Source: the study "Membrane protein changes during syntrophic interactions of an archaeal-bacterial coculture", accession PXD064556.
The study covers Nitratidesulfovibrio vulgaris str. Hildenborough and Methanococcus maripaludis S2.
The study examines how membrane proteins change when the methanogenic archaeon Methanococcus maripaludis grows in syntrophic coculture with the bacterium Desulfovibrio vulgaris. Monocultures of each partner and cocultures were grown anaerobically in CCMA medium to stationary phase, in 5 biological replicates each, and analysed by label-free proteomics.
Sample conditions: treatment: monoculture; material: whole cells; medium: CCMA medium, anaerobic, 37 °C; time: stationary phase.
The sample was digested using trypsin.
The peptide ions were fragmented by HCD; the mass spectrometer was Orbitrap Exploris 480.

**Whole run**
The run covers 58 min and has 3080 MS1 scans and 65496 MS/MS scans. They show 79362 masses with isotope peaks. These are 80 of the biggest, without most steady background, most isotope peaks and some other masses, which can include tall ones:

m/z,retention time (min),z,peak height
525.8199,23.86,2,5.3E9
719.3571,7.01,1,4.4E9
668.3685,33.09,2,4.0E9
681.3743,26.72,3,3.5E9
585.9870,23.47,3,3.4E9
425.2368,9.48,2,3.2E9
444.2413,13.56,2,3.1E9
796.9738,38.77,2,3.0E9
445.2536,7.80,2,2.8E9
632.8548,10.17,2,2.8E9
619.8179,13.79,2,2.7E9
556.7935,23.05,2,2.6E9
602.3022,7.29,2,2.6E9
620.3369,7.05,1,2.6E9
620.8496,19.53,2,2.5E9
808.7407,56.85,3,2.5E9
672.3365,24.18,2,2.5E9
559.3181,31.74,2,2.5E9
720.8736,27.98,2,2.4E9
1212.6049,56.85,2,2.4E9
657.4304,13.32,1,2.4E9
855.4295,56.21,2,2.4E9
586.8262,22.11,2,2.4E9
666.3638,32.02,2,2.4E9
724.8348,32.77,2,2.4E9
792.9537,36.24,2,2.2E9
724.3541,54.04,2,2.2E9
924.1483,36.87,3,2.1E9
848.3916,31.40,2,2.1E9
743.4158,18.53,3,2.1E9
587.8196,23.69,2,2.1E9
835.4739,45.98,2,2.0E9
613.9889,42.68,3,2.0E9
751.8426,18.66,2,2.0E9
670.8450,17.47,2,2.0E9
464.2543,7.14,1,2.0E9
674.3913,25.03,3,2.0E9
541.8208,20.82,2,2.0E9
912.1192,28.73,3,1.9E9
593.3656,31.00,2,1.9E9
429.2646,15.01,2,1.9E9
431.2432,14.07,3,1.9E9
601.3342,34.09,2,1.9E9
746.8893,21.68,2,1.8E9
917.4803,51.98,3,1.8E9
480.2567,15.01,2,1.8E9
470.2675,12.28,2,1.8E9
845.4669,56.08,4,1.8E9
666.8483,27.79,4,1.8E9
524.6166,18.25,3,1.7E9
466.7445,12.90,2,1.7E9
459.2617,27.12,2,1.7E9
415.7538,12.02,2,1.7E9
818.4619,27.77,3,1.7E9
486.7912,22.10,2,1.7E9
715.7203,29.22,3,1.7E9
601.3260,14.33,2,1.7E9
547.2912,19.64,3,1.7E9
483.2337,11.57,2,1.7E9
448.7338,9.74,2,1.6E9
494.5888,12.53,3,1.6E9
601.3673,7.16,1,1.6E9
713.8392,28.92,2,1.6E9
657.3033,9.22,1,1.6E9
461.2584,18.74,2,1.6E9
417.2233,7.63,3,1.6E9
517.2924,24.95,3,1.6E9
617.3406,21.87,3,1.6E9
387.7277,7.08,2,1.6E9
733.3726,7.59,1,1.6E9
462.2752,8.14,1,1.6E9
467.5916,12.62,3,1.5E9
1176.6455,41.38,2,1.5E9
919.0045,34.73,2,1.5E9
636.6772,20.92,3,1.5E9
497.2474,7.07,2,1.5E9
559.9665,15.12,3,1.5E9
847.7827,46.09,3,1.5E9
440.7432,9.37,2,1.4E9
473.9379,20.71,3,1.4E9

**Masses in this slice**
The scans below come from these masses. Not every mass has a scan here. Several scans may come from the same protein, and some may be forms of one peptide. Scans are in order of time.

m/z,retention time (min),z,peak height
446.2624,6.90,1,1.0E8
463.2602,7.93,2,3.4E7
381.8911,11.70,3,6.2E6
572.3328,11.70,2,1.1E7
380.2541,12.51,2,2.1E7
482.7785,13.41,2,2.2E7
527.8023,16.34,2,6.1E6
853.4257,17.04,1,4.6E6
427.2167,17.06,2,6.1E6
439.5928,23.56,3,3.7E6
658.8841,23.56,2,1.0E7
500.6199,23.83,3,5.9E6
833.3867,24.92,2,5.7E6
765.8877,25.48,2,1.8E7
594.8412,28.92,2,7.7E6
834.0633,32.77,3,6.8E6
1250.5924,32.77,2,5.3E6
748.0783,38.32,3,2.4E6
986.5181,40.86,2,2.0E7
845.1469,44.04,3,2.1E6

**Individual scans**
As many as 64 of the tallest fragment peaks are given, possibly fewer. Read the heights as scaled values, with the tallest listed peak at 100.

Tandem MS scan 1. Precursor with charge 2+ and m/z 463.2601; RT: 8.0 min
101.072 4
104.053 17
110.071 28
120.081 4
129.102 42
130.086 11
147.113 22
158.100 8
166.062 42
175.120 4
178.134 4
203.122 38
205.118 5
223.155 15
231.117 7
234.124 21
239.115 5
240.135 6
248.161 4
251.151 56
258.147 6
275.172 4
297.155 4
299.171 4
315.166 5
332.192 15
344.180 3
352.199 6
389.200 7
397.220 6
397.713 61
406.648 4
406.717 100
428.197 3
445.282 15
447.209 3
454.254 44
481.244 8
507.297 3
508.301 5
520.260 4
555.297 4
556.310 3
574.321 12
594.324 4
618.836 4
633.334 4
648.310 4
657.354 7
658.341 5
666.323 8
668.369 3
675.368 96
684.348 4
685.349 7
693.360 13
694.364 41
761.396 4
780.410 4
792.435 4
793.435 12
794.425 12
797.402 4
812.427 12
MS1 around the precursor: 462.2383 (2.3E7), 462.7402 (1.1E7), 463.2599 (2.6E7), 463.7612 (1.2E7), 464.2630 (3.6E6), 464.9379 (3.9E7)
Peak identities:
147.113 → y1
275.172 → y2
332.192 → y3
445.282 → y4
574.321 → y5
675.368 → y6
812.427 → y7
406.717 → y7^2+
251.151 → b2
352.199 → b3
481.244 → b4
594.324 → b5
129.102 → y1-H2O
130.086 → y1-NH3
258.147 → y2-NH3
315.166 → y3-NH3
556.310 → y5-H2O
657.354 → y6-H2O
658.341 → y6-NH3
397.713 → y7-H2O^2+
633.334 → b6-H2O
761.396 → b7-H2O
223.155 → a2
454.254 → p-H2O^2+
239.115 → int. HT
299.171 → int. IGQ
344.180 → int. TEI
101.072 → imm Q
110.071 → imm H
Best candidate: IHTEIGQK - high
From: GTP1/OBG family:ATP/GTP-binding site motif A (P-loop):TGS domain (MMP1122, Q6LY69)

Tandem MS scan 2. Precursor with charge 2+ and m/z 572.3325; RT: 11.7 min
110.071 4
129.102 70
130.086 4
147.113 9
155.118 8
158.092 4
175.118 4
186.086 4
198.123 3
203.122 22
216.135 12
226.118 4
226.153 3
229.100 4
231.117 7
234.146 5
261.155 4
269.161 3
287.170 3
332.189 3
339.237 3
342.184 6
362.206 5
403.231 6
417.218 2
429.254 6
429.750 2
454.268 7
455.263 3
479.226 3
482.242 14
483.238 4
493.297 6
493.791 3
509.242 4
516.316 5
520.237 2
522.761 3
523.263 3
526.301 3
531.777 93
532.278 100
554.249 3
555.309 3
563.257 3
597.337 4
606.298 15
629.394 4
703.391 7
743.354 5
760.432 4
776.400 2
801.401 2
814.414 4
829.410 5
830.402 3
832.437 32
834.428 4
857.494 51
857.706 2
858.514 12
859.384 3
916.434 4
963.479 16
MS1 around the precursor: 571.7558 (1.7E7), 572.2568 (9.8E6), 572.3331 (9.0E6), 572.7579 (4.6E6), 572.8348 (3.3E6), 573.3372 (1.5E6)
Peak identities:
147.113 → y1
261.155 → y2
332.189 → y3
403.231 → y4
516.316 → y5
629.394 → y6
760.432 → y7
857.494 → y8
429.254 → y8^2+
493.297 → y9^2+
287.170 → b3
129.102 → y1-H2O
130.086 → y1-NH3
269.161 → b3-H2O
Best candidate: ASKPMIIAANK - high
From: GTP1/OBG family:ATP/GTP-binding site motif A (P-loop):TGS domain (MMP1122, Q6LY69)

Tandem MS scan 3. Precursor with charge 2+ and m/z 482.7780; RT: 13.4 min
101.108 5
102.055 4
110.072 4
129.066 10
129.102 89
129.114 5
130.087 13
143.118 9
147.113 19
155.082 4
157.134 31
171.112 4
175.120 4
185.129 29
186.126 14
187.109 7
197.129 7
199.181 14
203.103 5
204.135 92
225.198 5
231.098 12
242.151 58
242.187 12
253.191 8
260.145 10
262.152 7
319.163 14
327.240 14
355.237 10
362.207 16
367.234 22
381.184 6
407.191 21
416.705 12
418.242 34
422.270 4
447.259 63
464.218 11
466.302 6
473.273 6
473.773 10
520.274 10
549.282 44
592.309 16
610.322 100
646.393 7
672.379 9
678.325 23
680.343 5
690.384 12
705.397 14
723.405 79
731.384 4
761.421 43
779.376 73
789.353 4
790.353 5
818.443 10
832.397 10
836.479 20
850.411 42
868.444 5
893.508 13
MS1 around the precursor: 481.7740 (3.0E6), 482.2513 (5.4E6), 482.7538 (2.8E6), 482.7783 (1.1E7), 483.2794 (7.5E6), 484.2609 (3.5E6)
Peak identities:
147.113 → y1
204.135 → y2
319.163 → y3
610.322 → y5
723.405 → y6
362.207 → y6^2+
893.508 → y8
447.259 → y8^2+
129.066 → b2
242.151 → b3
355.237 → b4
646.393 → b6
761.421 → b7
818.443 → b8
129.102 → y1-H2O
130.087 → y1-NH3
186.126 → y2-H2O
187.109 → y2-NH3
464.218 → y4-H2O
592.309 → y5-H2O
705.397 → y6-H2O
466.302 → b5-NH3
327.240 → a4
473.773 → p-H2O^2+
143.118 → int. GL-CO
171.112 → int. GL
242.187 → int. IK
407.191 → int. KYD
520.274 → int. IKYD
101.108 → imm K
Best candidate: AGLIKYDGK - high
From: GTP1/OBG family:ATP/GTP-binding site motif A (P-loop):TGS domain (MMP1122, Q6LY69)
Probable co-eluting peptide: IATEMGVSR [z=2] - y1 175.120, b2 185.129, y2 262.152, y4 418.242, y5 549.282, y6 678.325, y7 779.376, y8 850.411

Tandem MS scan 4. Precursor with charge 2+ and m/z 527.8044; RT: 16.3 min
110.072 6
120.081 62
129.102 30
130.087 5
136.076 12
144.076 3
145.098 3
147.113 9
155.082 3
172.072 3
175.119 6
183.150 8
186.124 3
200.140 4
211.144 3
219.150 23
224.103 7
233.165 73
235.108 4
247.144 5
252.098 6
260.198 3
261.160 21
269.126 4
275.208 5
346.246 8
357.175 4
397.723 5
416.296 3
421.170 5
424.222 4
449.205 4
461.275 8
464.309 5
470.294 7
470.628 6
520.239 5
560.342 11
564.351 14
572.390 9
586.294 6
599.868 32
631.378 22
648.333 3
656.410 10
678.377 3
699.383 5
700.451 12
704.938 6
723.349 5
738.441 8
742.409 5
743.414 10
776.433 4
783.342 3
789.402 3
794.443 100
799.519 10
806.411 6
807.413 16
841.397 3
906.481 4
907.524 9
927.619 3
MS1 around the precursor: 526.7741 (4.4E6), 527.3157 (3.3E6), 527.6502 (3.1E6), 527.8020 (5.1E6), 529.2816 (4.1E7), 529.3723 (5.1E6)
Peak identities:
147.113 → y1
275.208 → y2
346.246 → y3
461.275 → y4
560.342 → y5
631.378 → y6
794.443 → y7
397.723 → y7^2+
907.524 → y8
261.160 → b2
424.222 → b3
129.102 → y1-H2O
130.087 → y1-NH3
776.433 → y7-H2O
233.165 → a2
200.140 → int. AK
235.108 → int. YA
357.175 → int. AVDA
449.205 → int. YAVD
120.081 → imm F
136.076 → imm Y
Best candidate: FIYAVDAKK - high
From: GTP1/OBG family:ATP/GTP-binding site motif A (P-loop):TGS domain (MMP1122, Q6LY69)
Probable co-eluting peptide: NGPLAAEKVQGVKIR [z=3] - b2 172.072, y1 175.119, b3 269.126, y3 416.296, y5 572.390, y6 700.451, y7 799.519

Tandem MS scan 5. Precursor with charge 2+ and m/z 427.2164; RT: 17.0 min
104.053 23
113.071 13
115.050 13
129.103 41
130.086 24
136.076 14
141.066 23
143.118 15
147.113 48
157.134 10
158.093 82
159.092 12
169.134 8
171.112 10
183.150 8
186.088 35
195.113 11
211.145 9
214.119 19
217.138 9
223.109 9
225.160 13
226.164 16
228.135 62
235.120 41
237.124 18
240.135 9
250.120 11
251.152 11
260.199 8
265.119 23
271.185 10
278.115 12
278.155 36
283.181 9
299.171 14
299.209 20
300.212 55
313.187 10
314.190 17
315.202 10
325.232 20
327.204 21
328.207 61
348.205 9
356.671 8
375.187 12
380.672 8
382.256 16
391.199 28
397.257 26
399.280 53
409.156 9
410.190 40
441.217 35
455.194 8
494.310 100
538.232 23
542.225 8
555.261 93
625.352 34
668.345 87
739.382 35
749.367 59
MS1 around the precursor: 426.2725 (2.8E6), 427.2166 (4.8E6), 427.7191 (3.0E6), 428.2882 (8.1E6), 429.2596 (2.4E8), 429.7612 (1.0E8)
Peak identities:
147.113 → y1
278.155 → y2
441.217 → y3
555.261 → y4
668.345 → y5
739.382 → y6
186.088 → b2
299.171 → b3
129.103 → y1-H2O
130.086 → y1-NH3
538.232 → y4-NH3
158.093 → a2
391.199 → int. LNY
409.156 → int. NYM
104.053 → imm M
136.076 → imm Y
Best candidate: NALNYMK - high
From: GTP1/OBG family:ATP/GTP-binding site motif A (P-loop):TGS domain (MMP1122, Q6LY69)

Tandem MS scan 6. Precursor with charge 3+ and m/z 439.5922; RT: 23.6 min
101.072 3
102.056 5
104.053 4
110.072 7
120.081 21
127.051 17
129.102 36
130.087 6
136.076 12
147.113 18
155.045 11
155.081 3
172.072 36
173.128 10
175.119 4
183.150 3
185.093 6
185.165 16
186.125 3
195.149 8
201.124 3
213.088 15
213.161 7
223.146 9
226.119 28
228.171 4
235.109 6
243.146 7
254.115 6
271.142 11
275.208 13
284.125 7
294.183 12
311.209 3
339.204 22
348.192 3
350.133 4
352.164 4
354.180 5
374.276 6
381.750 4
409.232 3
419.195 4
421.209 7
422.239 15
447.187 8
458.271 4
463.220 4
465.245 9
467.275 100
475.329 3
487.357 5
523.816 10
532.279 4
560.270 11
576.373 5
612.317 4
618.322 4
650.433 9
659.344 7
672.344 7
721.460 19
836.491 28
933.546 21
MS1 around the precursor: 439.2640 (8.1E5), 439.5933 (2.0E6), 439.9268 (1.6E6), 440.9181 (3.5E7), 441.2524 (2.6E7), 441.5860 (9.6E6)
Peak identities:
147.113 → y1
275.208 → y2
374.276 → y3
487.357 → y4
650.433 → y5
721.460 → y6
836.491 → y7
933.546 → y8
467.275 → y8^2+
523.816 → y9^2+
172.072 → b2
271.142 → b3
129.102 → y1-H2O
130.087 → y1-NH3
458.271 → y8-H2O^2+
155.045 → b2-NH3
254.115 → b3-NH3
243.146 → a3
185.093 → int. PD-CO
185.165 → int. VL-CO
213.088 → int. PD
213.161 → int. VL
228.171 → int. VK
235.109 → int. AY
284.125 → int. PDA
348.192 → int. AYL
350.133 → int. DAY
447.187 → int. PDAY
463.220 → int. DAYL
560.270 → int. PDAYL
659.344 → int. PDAYLV
136.076 → imm Y
Best candidate: GNVLPDAYLVKK - high
From: GTP1/OBG family:ATP/GTP-binding site motif A (P-loop):TGS domain (MMP1122, Q6LY69)

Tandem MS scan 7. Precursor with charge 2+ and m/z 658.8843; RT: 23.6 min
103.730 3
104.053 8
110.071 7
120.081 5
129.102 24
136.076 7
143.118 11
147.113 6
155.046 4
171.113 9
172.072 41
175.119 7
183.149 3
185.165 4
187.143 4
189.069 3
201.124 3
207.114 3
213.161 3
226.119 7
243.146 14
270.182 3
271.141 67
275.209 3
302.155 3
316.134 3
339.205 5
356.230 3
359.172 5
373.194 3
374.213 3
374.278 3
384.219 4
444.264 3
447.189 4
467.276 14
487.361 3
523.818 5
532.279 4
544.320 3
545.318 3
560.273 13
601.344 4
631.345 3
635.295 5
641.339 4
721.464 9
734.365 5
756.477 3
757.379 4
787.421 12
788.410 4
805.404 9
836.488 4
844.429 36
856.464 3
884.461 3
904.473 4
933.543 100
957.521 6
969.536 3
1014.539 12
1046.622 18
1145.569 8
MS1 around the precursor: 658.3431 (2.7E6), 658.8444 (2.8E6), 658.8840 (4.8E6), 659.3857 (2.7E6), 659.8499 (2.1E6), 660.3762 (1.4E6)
The same neutral mass as scan 6, at another charge and at about the same time. The peaks in common include scan 6's y2, y3, y4, y6, y7, y8, y8^2+ and y9^2+.
Peak identities:
147.113 → y1
275.209 → y2
374.278 → y3
487.361 → y4
721.464 → y6
836.488 → y7
933.543 → y8
467.276 → y8^2+
1046.622 → y9
523.818 → y9^2+
172.072 → b2
271.141 → b3
129.102 → y1-H2O
155.046 → b2-NH3
243.146 → a3
185.165 → int. VL-CO
213.161 → int. VL
447.189 → int. PDAY
560.273 → int. PDAYL
136.076 → imm Y
Best candidate: GNVLPDAYLVKK - high
From: GTP1/OBG family:ATP/GTP-binding site motif A (P-loop):TGS domain (MMP1122, Q6LY69)
Probable co-eluting peptide: AVMGLGEGGGLAQR [z=2] - b2 171.113, y1 175.119, b3 302.155, y3 374.213, y5 544.320, y6 601.344, y9 844.429, y11 1014.539, y12 1145.569

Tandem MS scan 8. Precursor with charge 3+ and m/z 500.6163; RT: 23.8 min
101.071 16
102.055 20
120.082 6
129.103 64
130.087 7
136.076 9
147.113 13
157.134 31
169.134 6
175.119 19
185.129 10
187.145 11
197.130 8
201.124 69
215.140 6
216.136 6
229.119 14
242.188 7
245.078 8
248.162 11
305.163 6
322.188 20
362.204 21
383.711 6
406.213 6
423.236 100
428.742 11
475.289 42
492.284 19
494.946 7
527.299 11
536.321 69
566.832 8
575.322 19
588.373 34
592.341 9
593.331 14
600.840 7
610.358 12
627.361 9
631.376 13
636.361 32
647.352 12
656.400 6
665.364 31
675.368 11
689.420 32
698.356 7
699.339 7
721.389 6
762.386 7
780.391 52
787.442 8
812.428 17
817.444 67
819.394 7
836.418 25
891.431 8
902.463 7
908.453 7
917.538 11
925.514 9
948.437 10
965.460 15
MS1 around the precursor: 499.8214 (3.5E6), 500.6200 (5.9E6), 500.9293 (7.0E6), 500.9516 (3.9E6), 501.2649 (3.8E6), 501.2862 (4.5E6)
Against scan 1, this peptide measures about 574.32 Da heavier. Shared peaks include scan 1's y1, y6 and y7.
Peak identities:
147.113 → y1
675.368 → y6
812.428 → y7
925.514 → y8
600.840 → y10^2+
636.361 → y11^2+
229.119 → b2
575.322 → b5
129.103 → y1-H2O
130.087 → y1-NH3
627.361 → y11-H2O^2+
201.124 → a2
101.071 → imm Q
102.055 → imm E
120.082 → imm F
Best candidate: DLAFKIHTEIGQK - high
From: GTP1/OBG family:ATP/GTP-binding site motif A (P-loop):TGS domain (MMP1122, Q6LY69)
Probable co-eluting peptide: KLSYTQDEITFR [z=3] - y1 175.119, b2 242.188, y2 322.188, y3 423.236, b4 492.284, y4 536.321, b5 593.331, y5 665.364, b6 721.389, y6 780.391, b7 836.418, y7 908.453, b8 965.460

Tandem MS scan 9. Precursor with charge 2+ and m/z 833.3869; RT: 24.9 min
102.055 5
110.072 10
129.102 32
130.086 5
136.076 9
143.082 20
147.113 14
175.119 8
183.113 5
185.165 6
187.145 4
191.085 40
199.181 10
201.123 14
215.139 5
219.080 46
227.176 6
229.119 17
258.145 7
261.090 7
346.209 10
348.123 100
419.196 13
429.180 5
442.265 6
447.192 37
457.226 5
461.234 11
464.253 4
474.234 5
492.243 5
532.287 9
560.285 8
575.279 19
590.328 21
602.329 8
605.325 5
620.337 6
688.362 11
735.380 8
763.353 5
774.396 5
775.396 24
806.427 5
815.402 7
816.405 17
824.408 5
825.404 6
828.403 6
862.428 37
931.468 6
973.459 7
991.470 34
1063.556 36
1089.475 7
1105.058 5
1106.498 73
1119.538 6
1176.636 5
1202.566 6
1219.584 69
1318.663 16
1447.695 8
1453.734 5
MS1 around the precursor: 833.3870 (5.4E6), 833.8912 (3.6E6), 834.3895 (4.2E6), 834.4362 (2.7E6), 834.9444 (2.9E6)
Peak identities:
147.113 → y1
346.209 → y3
461.234 → y4
575.279 → y5
688.362 → y6
775.396 → y7
862.428 → y8
991.470 → y9
1106.498 → y10
1219.584 → y11
1318.663 → y12
1447.695 → y13
219.080 → b2
348.123 → b3
447.192 → b4
129.102 → y1-H2O
130.086 → y1-NH3
258.145 → y2-NH3
973.459 → y9-H2O
1089.475 → y10-NH3
1202.566 → y11-NH3
429.180 → b4-H2O
191.085 → a2
419.196 → a4
183.113 → int. SL-H2O
201.123 → int. SL
229.119 → int. EV
261.090 → int. ME
102.055 → imm E
Best candidate: SMEVLDESSLNDAQK - high
From: GTP1/OBG family:ATP/GTP-binding site motif A (P-loop):TGS domain (MMP1122, Q6LY69)

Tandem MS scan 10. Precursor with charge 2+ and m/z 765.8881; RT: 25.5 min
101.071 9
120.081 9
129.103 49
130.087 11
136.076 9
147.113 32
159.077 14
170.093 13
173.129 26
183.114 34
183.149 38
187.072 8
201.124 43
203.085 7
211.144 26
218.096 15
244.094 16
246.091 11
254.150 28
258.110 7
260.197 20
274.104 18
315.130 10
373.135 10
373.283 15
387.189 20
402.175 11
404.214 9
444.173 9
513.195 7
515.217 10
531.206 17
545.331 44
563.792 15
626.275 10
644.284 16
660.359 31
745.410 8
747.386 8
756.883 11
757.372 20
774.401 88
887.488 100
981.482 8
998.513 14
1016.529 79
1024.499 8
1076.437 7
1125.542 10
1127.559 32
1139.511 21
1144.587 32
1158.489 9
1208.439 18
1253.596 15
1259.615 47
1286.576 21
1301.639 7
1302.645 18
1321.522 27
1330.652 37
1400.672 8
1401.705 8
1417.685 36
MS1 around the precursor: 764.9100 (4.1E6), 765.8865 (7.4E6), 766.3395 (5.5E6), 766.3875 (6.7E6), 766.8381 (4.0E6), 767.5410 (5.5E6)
Peak identities:
147.113 → y1
260.197 → y2
373.283 → y3
545.331 → y5
660.359 → y6
774.401 → y7
887.488 → y8
1016.529 → y9
1144.587 → y10
1259.615 → y11
1330.652 → y12
1417.685 → y13
201.124 → b2
387.189 → b4
644.284 → b6
757.372 → b7
1158.489 → b11
129.103 → y1-H2O
130.087 → y1-NH3
998.513 → y9-H2O
1127.559 → y10-NH3
563.792 → y10-H2O^2+
183.114 → b2-H2O
254.150 → b3-H2O
626.275 → b6-H2O
173.129 → a2
756.883 → p-H2O^2+
159.077 → int. SA
187.072 → int. AD
244.094 → int. DQ
258.110 → int. QE
274.104 → int. SAD
315.130 → int. ADQ
373.135 → int. DQE
444.173 → int. ADQE
101.071 → imm Q
Best candidate: ISADQELNDGDIIK - high
From: GTP1/OBG family:ATP/GTP-binding site motif A (P-loop):TGS domain (MMP1122, Q6LY69)

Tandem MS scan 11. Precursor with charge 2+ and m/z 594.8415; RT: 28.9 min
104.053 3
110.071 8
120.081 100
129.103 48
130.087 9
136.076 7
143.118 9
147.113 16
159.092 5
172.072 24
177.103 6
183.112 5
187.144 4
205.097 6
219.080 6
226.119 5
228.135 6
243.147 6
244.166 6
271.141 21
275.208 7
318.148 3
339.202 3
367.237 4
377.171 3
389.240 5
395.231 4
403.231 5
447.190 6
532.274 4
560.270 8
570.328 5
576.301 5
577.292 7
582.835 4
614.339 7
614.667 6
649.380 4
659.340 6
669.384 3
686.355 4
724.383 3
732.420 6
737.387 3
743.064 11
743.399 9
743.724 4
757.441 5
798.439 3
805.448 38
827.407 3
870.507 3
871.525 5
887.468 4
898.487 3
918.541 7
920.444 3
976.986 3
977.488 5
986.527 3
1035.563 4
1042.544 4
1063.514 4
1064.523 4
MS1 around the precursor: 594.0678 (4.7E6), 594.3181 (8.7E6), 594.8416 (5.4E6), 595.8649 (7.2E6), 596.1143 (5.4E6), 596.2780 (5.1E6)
Relative to scan 7, this peptide measures about 128.09 Da lighter. Recurring here: scan 7's b2, b3 and y1. Shifted by that mass, divided by the ion's charge: scan 7's y8 to 805.448 (y7 here), y8^2+ to 403.231 (y7^2+ here).
Peak identities:
147.113 → y1
805.448 → y7
403.231 → y7^2+
172.072 → b2
271.141 → b3
129.103 → y1-H2O
130.087 → y1-NH3
243.147 → a3
447.190 → int. PDAY
560.270 → int. PDAYL
659.340 → int. PDAYLV
136.076 → imm Y
Best candidate: GNVLPDAYLVK - low
From: GTP1/OBG family:ATP/GTP-binding site motif A (P-loop):TGS domain (MMP1122, Q6LY69), if the peptide is right

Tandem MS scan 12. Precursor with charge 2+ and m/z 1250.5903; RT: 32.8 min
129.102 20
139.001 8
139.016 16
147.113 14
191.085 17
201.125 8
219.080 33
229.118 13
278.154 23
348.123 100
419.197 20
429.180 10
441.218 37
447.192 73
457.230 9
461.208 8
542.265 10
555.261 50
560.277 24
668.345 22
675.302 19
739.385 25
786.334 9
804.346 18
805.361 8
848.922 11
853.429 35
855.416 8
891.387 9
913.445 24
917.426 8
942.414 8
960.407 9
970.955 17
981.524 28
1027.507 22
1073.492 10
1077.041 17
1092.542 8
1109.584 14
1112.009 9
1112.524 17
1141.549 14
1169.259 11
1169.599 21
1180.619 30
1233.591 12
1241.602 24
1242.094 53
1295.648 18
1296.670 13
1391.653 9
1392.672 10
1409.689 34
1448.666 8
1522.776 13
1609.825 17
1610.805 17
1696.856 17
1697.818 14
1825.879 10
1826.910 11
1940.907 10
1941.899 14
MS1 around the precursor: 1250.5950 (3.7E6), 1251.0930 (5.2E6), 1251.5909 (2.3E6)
Compared with scan 9, this peptide measures about 834.41 Da heavier. Shared peaks include scan 9's b2, b3, b4 and y1. Shifted by that mass: that scan's y3 to 1180.619 (y10 here), y4 to 1295.648 (y11 here), y5 to 1409.689 (y12 here), y6 to 1522.776 (y13 here), y8 to 1696.856 (y15 here).
Peak identities:
147.113 → y1
278.154 → y2
441.218 → y3
555.261 → y4
668.345 → y5
739.385 → y6
853.429 → y7
981.524 → y8
1109.584 → y9
1180.619 → y10
1295.648 → y11
1409.689 → y12
1522.776 → y13
1696.856 → y15
848.922 → y15^2+
1825.879 → y16
913.445 → y16^2+
1940.907 → y17
970.955 → y17^2+
1027.507 → y18^2+
1077.041 → y19^2+
1141.549 → y20^2+
219.080 → b2
348.123 → b3
447.192 → b4
560.277 → b5
675.302 → b6
804.346 → b7
891.387 → b8
1112.009 → b20^2+
129.102 → y1-H2O
1092.542 → y9-NH3
1392.672 → y12-NH3
429.180 → b4-H2O
542.265 → b5-H2O
786.334 → b7-H2O
960.407 → b9-H2O
1073.492 → b10-H2O
191.085 → a2
419.197 → a4
1241.602 → p-H2O^2+
1242.094 → p-NH3^2+
201.125 → int. SL
229.118 → int. EV
457.230 → int. EVLD
1941.899 → y17 iso1
Best candidate: SMEVLDESSLNDAQKNALNYMK - high
From: GTP1/OBG family:ATP/GTP-binding site motif A (P-loop):TGS domain (MMP1122, Q6LY69)

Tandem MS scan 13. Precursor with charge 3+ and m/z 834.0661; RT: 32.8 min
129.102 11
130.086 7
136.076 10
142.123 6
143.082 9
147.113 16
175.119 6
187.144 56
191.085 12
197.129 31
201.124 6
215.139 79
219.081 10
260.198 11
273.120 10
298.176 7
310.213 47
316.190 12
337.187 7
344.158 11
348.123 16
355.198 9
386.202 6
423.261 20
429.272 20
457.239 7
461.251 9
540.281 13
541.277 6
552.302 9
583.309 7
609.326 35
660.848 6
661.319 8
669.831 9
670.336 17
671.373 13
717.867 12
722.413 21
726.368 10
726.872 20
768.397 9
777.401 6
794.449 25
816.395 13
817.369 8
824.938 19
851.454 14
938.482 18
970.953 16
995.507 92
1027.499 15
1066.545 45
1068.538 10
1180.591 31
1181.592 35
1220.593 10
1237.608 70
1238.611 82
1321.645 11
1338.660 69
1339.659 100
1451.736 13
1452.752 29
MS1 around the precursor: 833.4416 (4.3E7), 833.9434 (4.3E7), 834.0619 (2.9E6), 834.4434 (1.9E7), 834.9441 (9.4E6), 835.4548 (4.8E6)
The same neutral mass as scan 12, in a different charge state and at about the same time. Recurring here: scan 12's b2, b3, y1, y17^2+ and y18^2+.
Peak identities:
147.113 → y1
970.953 → y17^2+
1027.499 → y18^2+
219.081 → b2
348.123 → b3
129.102 → y1-H2O
130.086 → y1-NH3
191.085 → a2
136.076 → imm Y
Best candidate: SMEVLDESSLNDAQKNALNYMK - fairly high
From: GTP1/OBG family:ATP/GTP-binding site motif A (P-loop):TGS domain (MMP1122, Q6LY69)
Probable co-eluting peptide: ITITGNAGSELGEYLK [z=2] - b2 215.139, y2 260.198, y3 423.261, b4 429.272, y4 552.302, y5 609.326, b7 671.373, y6 722.413, y7 851.454, y8 938.482, y9 995.507, y10 1066.545, y11 1180.591, y12 1237.608, y13 1338.660, y14 1451.736

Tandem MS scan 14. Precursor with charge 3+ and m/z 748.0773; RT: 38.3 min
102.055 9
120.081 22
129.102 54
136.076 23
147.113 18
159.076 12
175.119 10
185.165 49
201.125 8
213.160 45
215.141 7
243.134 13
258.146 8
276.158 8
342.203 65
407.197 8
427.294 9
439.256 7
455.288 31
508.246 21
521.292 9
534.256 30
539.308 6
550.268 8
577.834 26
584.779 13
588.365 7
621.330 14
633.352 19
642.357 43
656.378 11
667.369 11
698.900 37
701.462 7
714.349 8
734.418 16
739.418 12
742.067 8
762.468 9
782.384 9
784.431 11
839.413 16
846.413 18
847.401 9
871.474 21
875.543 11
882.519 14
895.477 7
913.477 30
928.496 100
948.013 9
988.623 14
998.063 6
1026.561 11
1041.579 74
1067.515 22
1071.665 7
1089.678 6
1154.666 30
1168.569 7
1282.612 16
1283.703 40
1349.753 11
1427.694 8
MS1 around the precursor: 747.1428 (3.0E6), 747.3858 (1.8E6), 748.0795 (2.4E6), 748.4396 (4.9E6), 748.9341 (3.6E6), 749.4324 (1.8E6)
Peak identities:
588.365 → y6
701.462 → y7
656.378 → b6
784.431 → b7
913.477 → b8
1026.561 → b9
1427.694 → b13
714.349 → b13^2+
948.013 → b17^2+
895.477 → b8-H2O
742.067 → p-NH3^3+
102.055 → imm E
Best candidate: LRISADQELNDGDIIKIVSAA isolated at M+1 - fairly high
From: GTP1/OBG family:ATP/GTP-binding site motif A (P-loop):TGS domain (MMP1122, Q6LY69)

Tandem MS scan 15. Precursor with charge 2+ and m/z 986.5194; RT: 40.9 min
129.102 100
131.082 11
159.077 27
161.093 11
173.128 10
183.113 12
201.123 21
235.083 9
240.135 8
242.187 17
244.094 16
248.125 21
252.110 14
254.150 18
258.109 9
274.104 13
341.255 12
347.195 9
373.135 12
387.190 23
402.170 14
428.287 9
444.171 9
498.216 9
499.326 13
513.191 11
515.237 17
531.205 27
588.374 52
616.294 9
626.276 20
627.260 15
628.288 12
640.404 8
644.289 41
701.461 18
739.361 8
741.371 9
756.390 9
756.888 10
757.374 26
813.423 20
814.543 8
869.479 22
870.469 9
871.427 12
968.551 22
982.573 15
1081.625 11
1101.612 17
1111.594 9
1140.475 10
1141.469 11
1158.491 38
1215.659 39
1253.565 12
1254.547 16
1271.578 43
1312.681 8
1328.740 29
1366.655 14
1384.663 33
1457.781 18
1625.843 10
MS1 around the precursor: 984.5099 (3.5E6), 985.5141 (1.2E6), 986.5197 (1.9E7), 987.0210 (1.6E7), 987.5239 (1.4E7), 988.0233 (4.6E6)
Compared with scan 10, the neutral mass is about 441.26 Da heavier. The peaks in common include scan 10's b2, b4, b6, b7 and b11. Moved by the same mass: that scan's y1 to 588.374 (y6 here), y2 to 701.461 (y7 here), y3 to 814.543 (y8 here), y6 to 1101.612 (y11 here), y7 to 1215.659 (y12 here).
Peak identities:
161.093 → y2
248.125 → y3
347.195 → y4
588.374 → y6
701.461 → y7
814.543 → y8
1101.612 → y11
1215.659 → y12
1328.740 → y13
1457.781 → y14
201.123 → b2
387.190 → b4
644.289 → b6
757.374 → b7
871.427 → b8
1158.491 → b11
1271.578 → b12
1384.663 → b13
756.888 → b14^2+
1625.843 → b15
813.423 → b15^2+
183.113 → b2-H2O
254.150 → b3-H2O
498.216 → b5-NH3
626.276 → b6-H2O
627.260 → b6-NH3
739.361 → b7-H2O
1140.475 → b11-H2O
1141.469 → b11-NH3
1253.565 → b12-H2O
1254.547 → b12-NH3
1366.655 → b13-H2O
173.128 → a2
616.294 → a6
131.082 → int. SA-CO
159.077 → int. SA
242.187 → int. IK
244.094 → int. DQ
258.109 → int. QE
274.104 → int. SAD
341.255 → int. KIV
373.135 → int. DQE
428.287 → int. KIVS
444.171 → int. ADQE
Best candidate: ISADQELNDGDIIKIVSAA - high
From: GTP1/OBG family:ATP/GTP-binding site motif A (P-loop):TGS domain (MMP1122, Q6LY69)

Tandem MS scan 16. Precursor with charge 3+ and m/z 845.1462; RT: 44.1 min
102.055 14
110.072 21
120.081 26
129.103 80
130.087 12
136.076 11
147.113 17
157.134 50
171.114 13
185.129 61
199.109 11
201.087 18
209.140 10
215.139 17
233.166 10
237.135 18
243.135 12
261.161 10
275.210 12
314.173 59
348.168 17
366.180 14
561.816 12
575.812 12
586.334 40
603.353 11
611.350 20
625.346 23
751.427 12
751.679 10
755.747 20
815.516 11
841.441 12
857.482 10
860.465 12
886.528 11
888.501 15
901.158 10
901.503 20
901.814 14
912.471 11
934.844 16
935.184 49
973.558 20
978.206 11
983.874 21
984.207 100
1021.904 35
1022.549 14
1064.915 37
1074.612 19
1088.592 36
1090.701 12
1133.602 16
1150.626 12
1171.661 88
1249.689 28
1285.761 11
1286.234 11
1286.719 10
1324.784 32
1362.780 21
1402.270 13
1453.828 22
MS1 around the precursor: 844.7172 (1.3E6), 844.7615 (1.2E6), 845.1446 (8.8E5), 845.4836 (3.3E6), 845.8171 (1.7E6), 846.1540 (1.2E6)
Peak identities:
147.113 → y1
886.528 → y8
973.558 → y9
1074.612 → y10
1171.661 → y11
586.334 → y11^2+
1150.626 → b9
575.812 → b9^2+
1249.689 → b10
625.346 → b10^2+
1362.780 → b11
129.103 → y1-H2O
130.087 → y1-NH3
1133.602 → b9-NH3
314.173 → int. AEI
102.055 → imm E
120.081 → imm F
Best candidate: LKEEFKDFLVIPTSAEIELALK - fairly high
From: GTP1/OBG family:ATP/GTP-binding site motif A (P-loop):TGS domain (MMP1122, Q6LY69)

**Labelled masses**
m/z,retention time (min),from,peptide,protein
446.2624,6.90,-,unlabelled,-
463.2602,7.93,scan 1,IHTEIGQK,GTP1/OBG family:ATP/GTP-binding site motif A (P-loop):TGS domain (Q6LY69)
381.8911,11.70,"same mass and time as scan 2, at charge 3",ASKPMIIAANK,GTP1/OBG family:ATP/GTP-binding site motif A (P-loop):TGS domain (Q6LY69)
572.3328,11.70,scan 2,ASKPMIIAANK,GTP1/OBG family:ATP/GTP-binding site motif A (P-loop):TGS domain (Q6LY69)
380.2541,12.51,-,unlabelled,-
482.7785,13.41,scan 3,AGLIKYDGK,GTP1/OBG family:ATP/GTP-binding site motif A (P-loop):TGS domain (Q6LY69)
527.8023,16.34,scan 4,FIYAVDAKK,GTP1/OBG family:ATP/GTP-binding site motif A (P-loop):TGS domain (Q6LY69)
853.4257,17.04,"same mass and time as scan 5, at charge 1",NALNYMK,GTP1/OBG family:ATP/GTP-binding site motif A (P-loop):TGS domain (Q6LY69)
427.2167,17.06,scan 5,NALNYMK,GTP1/OBG family:ATP/GTP-binding site motif A (P-loop):TGS domain (Q6LY69)
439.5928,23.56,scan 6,GNVLPDAYLVKK,GTP1/OBG family:ATP/GTP-binding site motif A (P-loop):TGS domain (Q6LY69)
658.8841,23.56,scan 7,GNVLPDAYLVKK,GTP1/OBG family:ATP/GTP-binding site motif A (P-loop):TGS domain (Q6LY69)
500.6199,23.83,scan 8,DLAFKIHTEIGQK,GTP1/OBG family:ATP/GTP-binding site motif A (P-loop):TGS domain (Q6LY69)
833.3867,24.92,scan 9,SMEVLDESSLNDAQK,GTP1/OBG family:ATP/GTP-binding site motif A (P-loop):TGS domain (Q6LY69)
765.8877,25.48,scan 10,ISADQELNDGDIIK,GTP1/OBG family:ATP/GTP-binding site motif A (P-loop):TGS domain (Q6LY69)
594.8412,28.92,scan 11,GNVLPDAYLVK (uncertain),"GTP1/OBG family:ATP/GTP-binding site motif A (P-loop):TGS domain (Q6LY69), if the peptide is right"
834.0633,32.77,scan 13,SMEVLDESSLNDAQKNALNYMK,GTP1/OBG family:ATP/GTP-binding site motif A (P-loop):TGS domain (Q6LY69)
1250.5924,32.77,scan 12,SMEVLDESSLNDAQKNALNYMK,GTP1/OBG family:ATP/GTP-binding site motif A (P-loop):TGS domain (Q6LY69)
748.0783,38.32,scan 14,LRISADQELNDGDIIKIVSAA isolated at M+1,GTP1/OBG family:ATP/GTP-binding site motif A (P-loop):TGS domain (Q6LY69)
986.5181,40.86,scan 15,ISADQELNDGDIIKIVSAA,GTP1/OBG family:ATP/GTP-binding site motif A (P-loop):TGS domain (Q6LY69)
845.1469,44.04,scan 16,LKEEFKDFLVIPTSAEIELALK,GTP1/OBG family:ATP/GTP-binding site motif A (P-loop):TGS domain (Q6LY69)

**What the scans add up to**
- Scans 1, 2, 3, 4, 5, 6, 7, 8, 9, 10, 12, 13, 14, 15 and 16: 13 peptides of GTP1/OBG family:ATP/GTP-binding site motif A (P-loop):TGS domain (MMP1122, Q6LY69). These scans cover residues 211-221, 234-255, 260-290, 332-343, 349-370 and 372-392 of its 392 residues. Scan 11 may belong here too.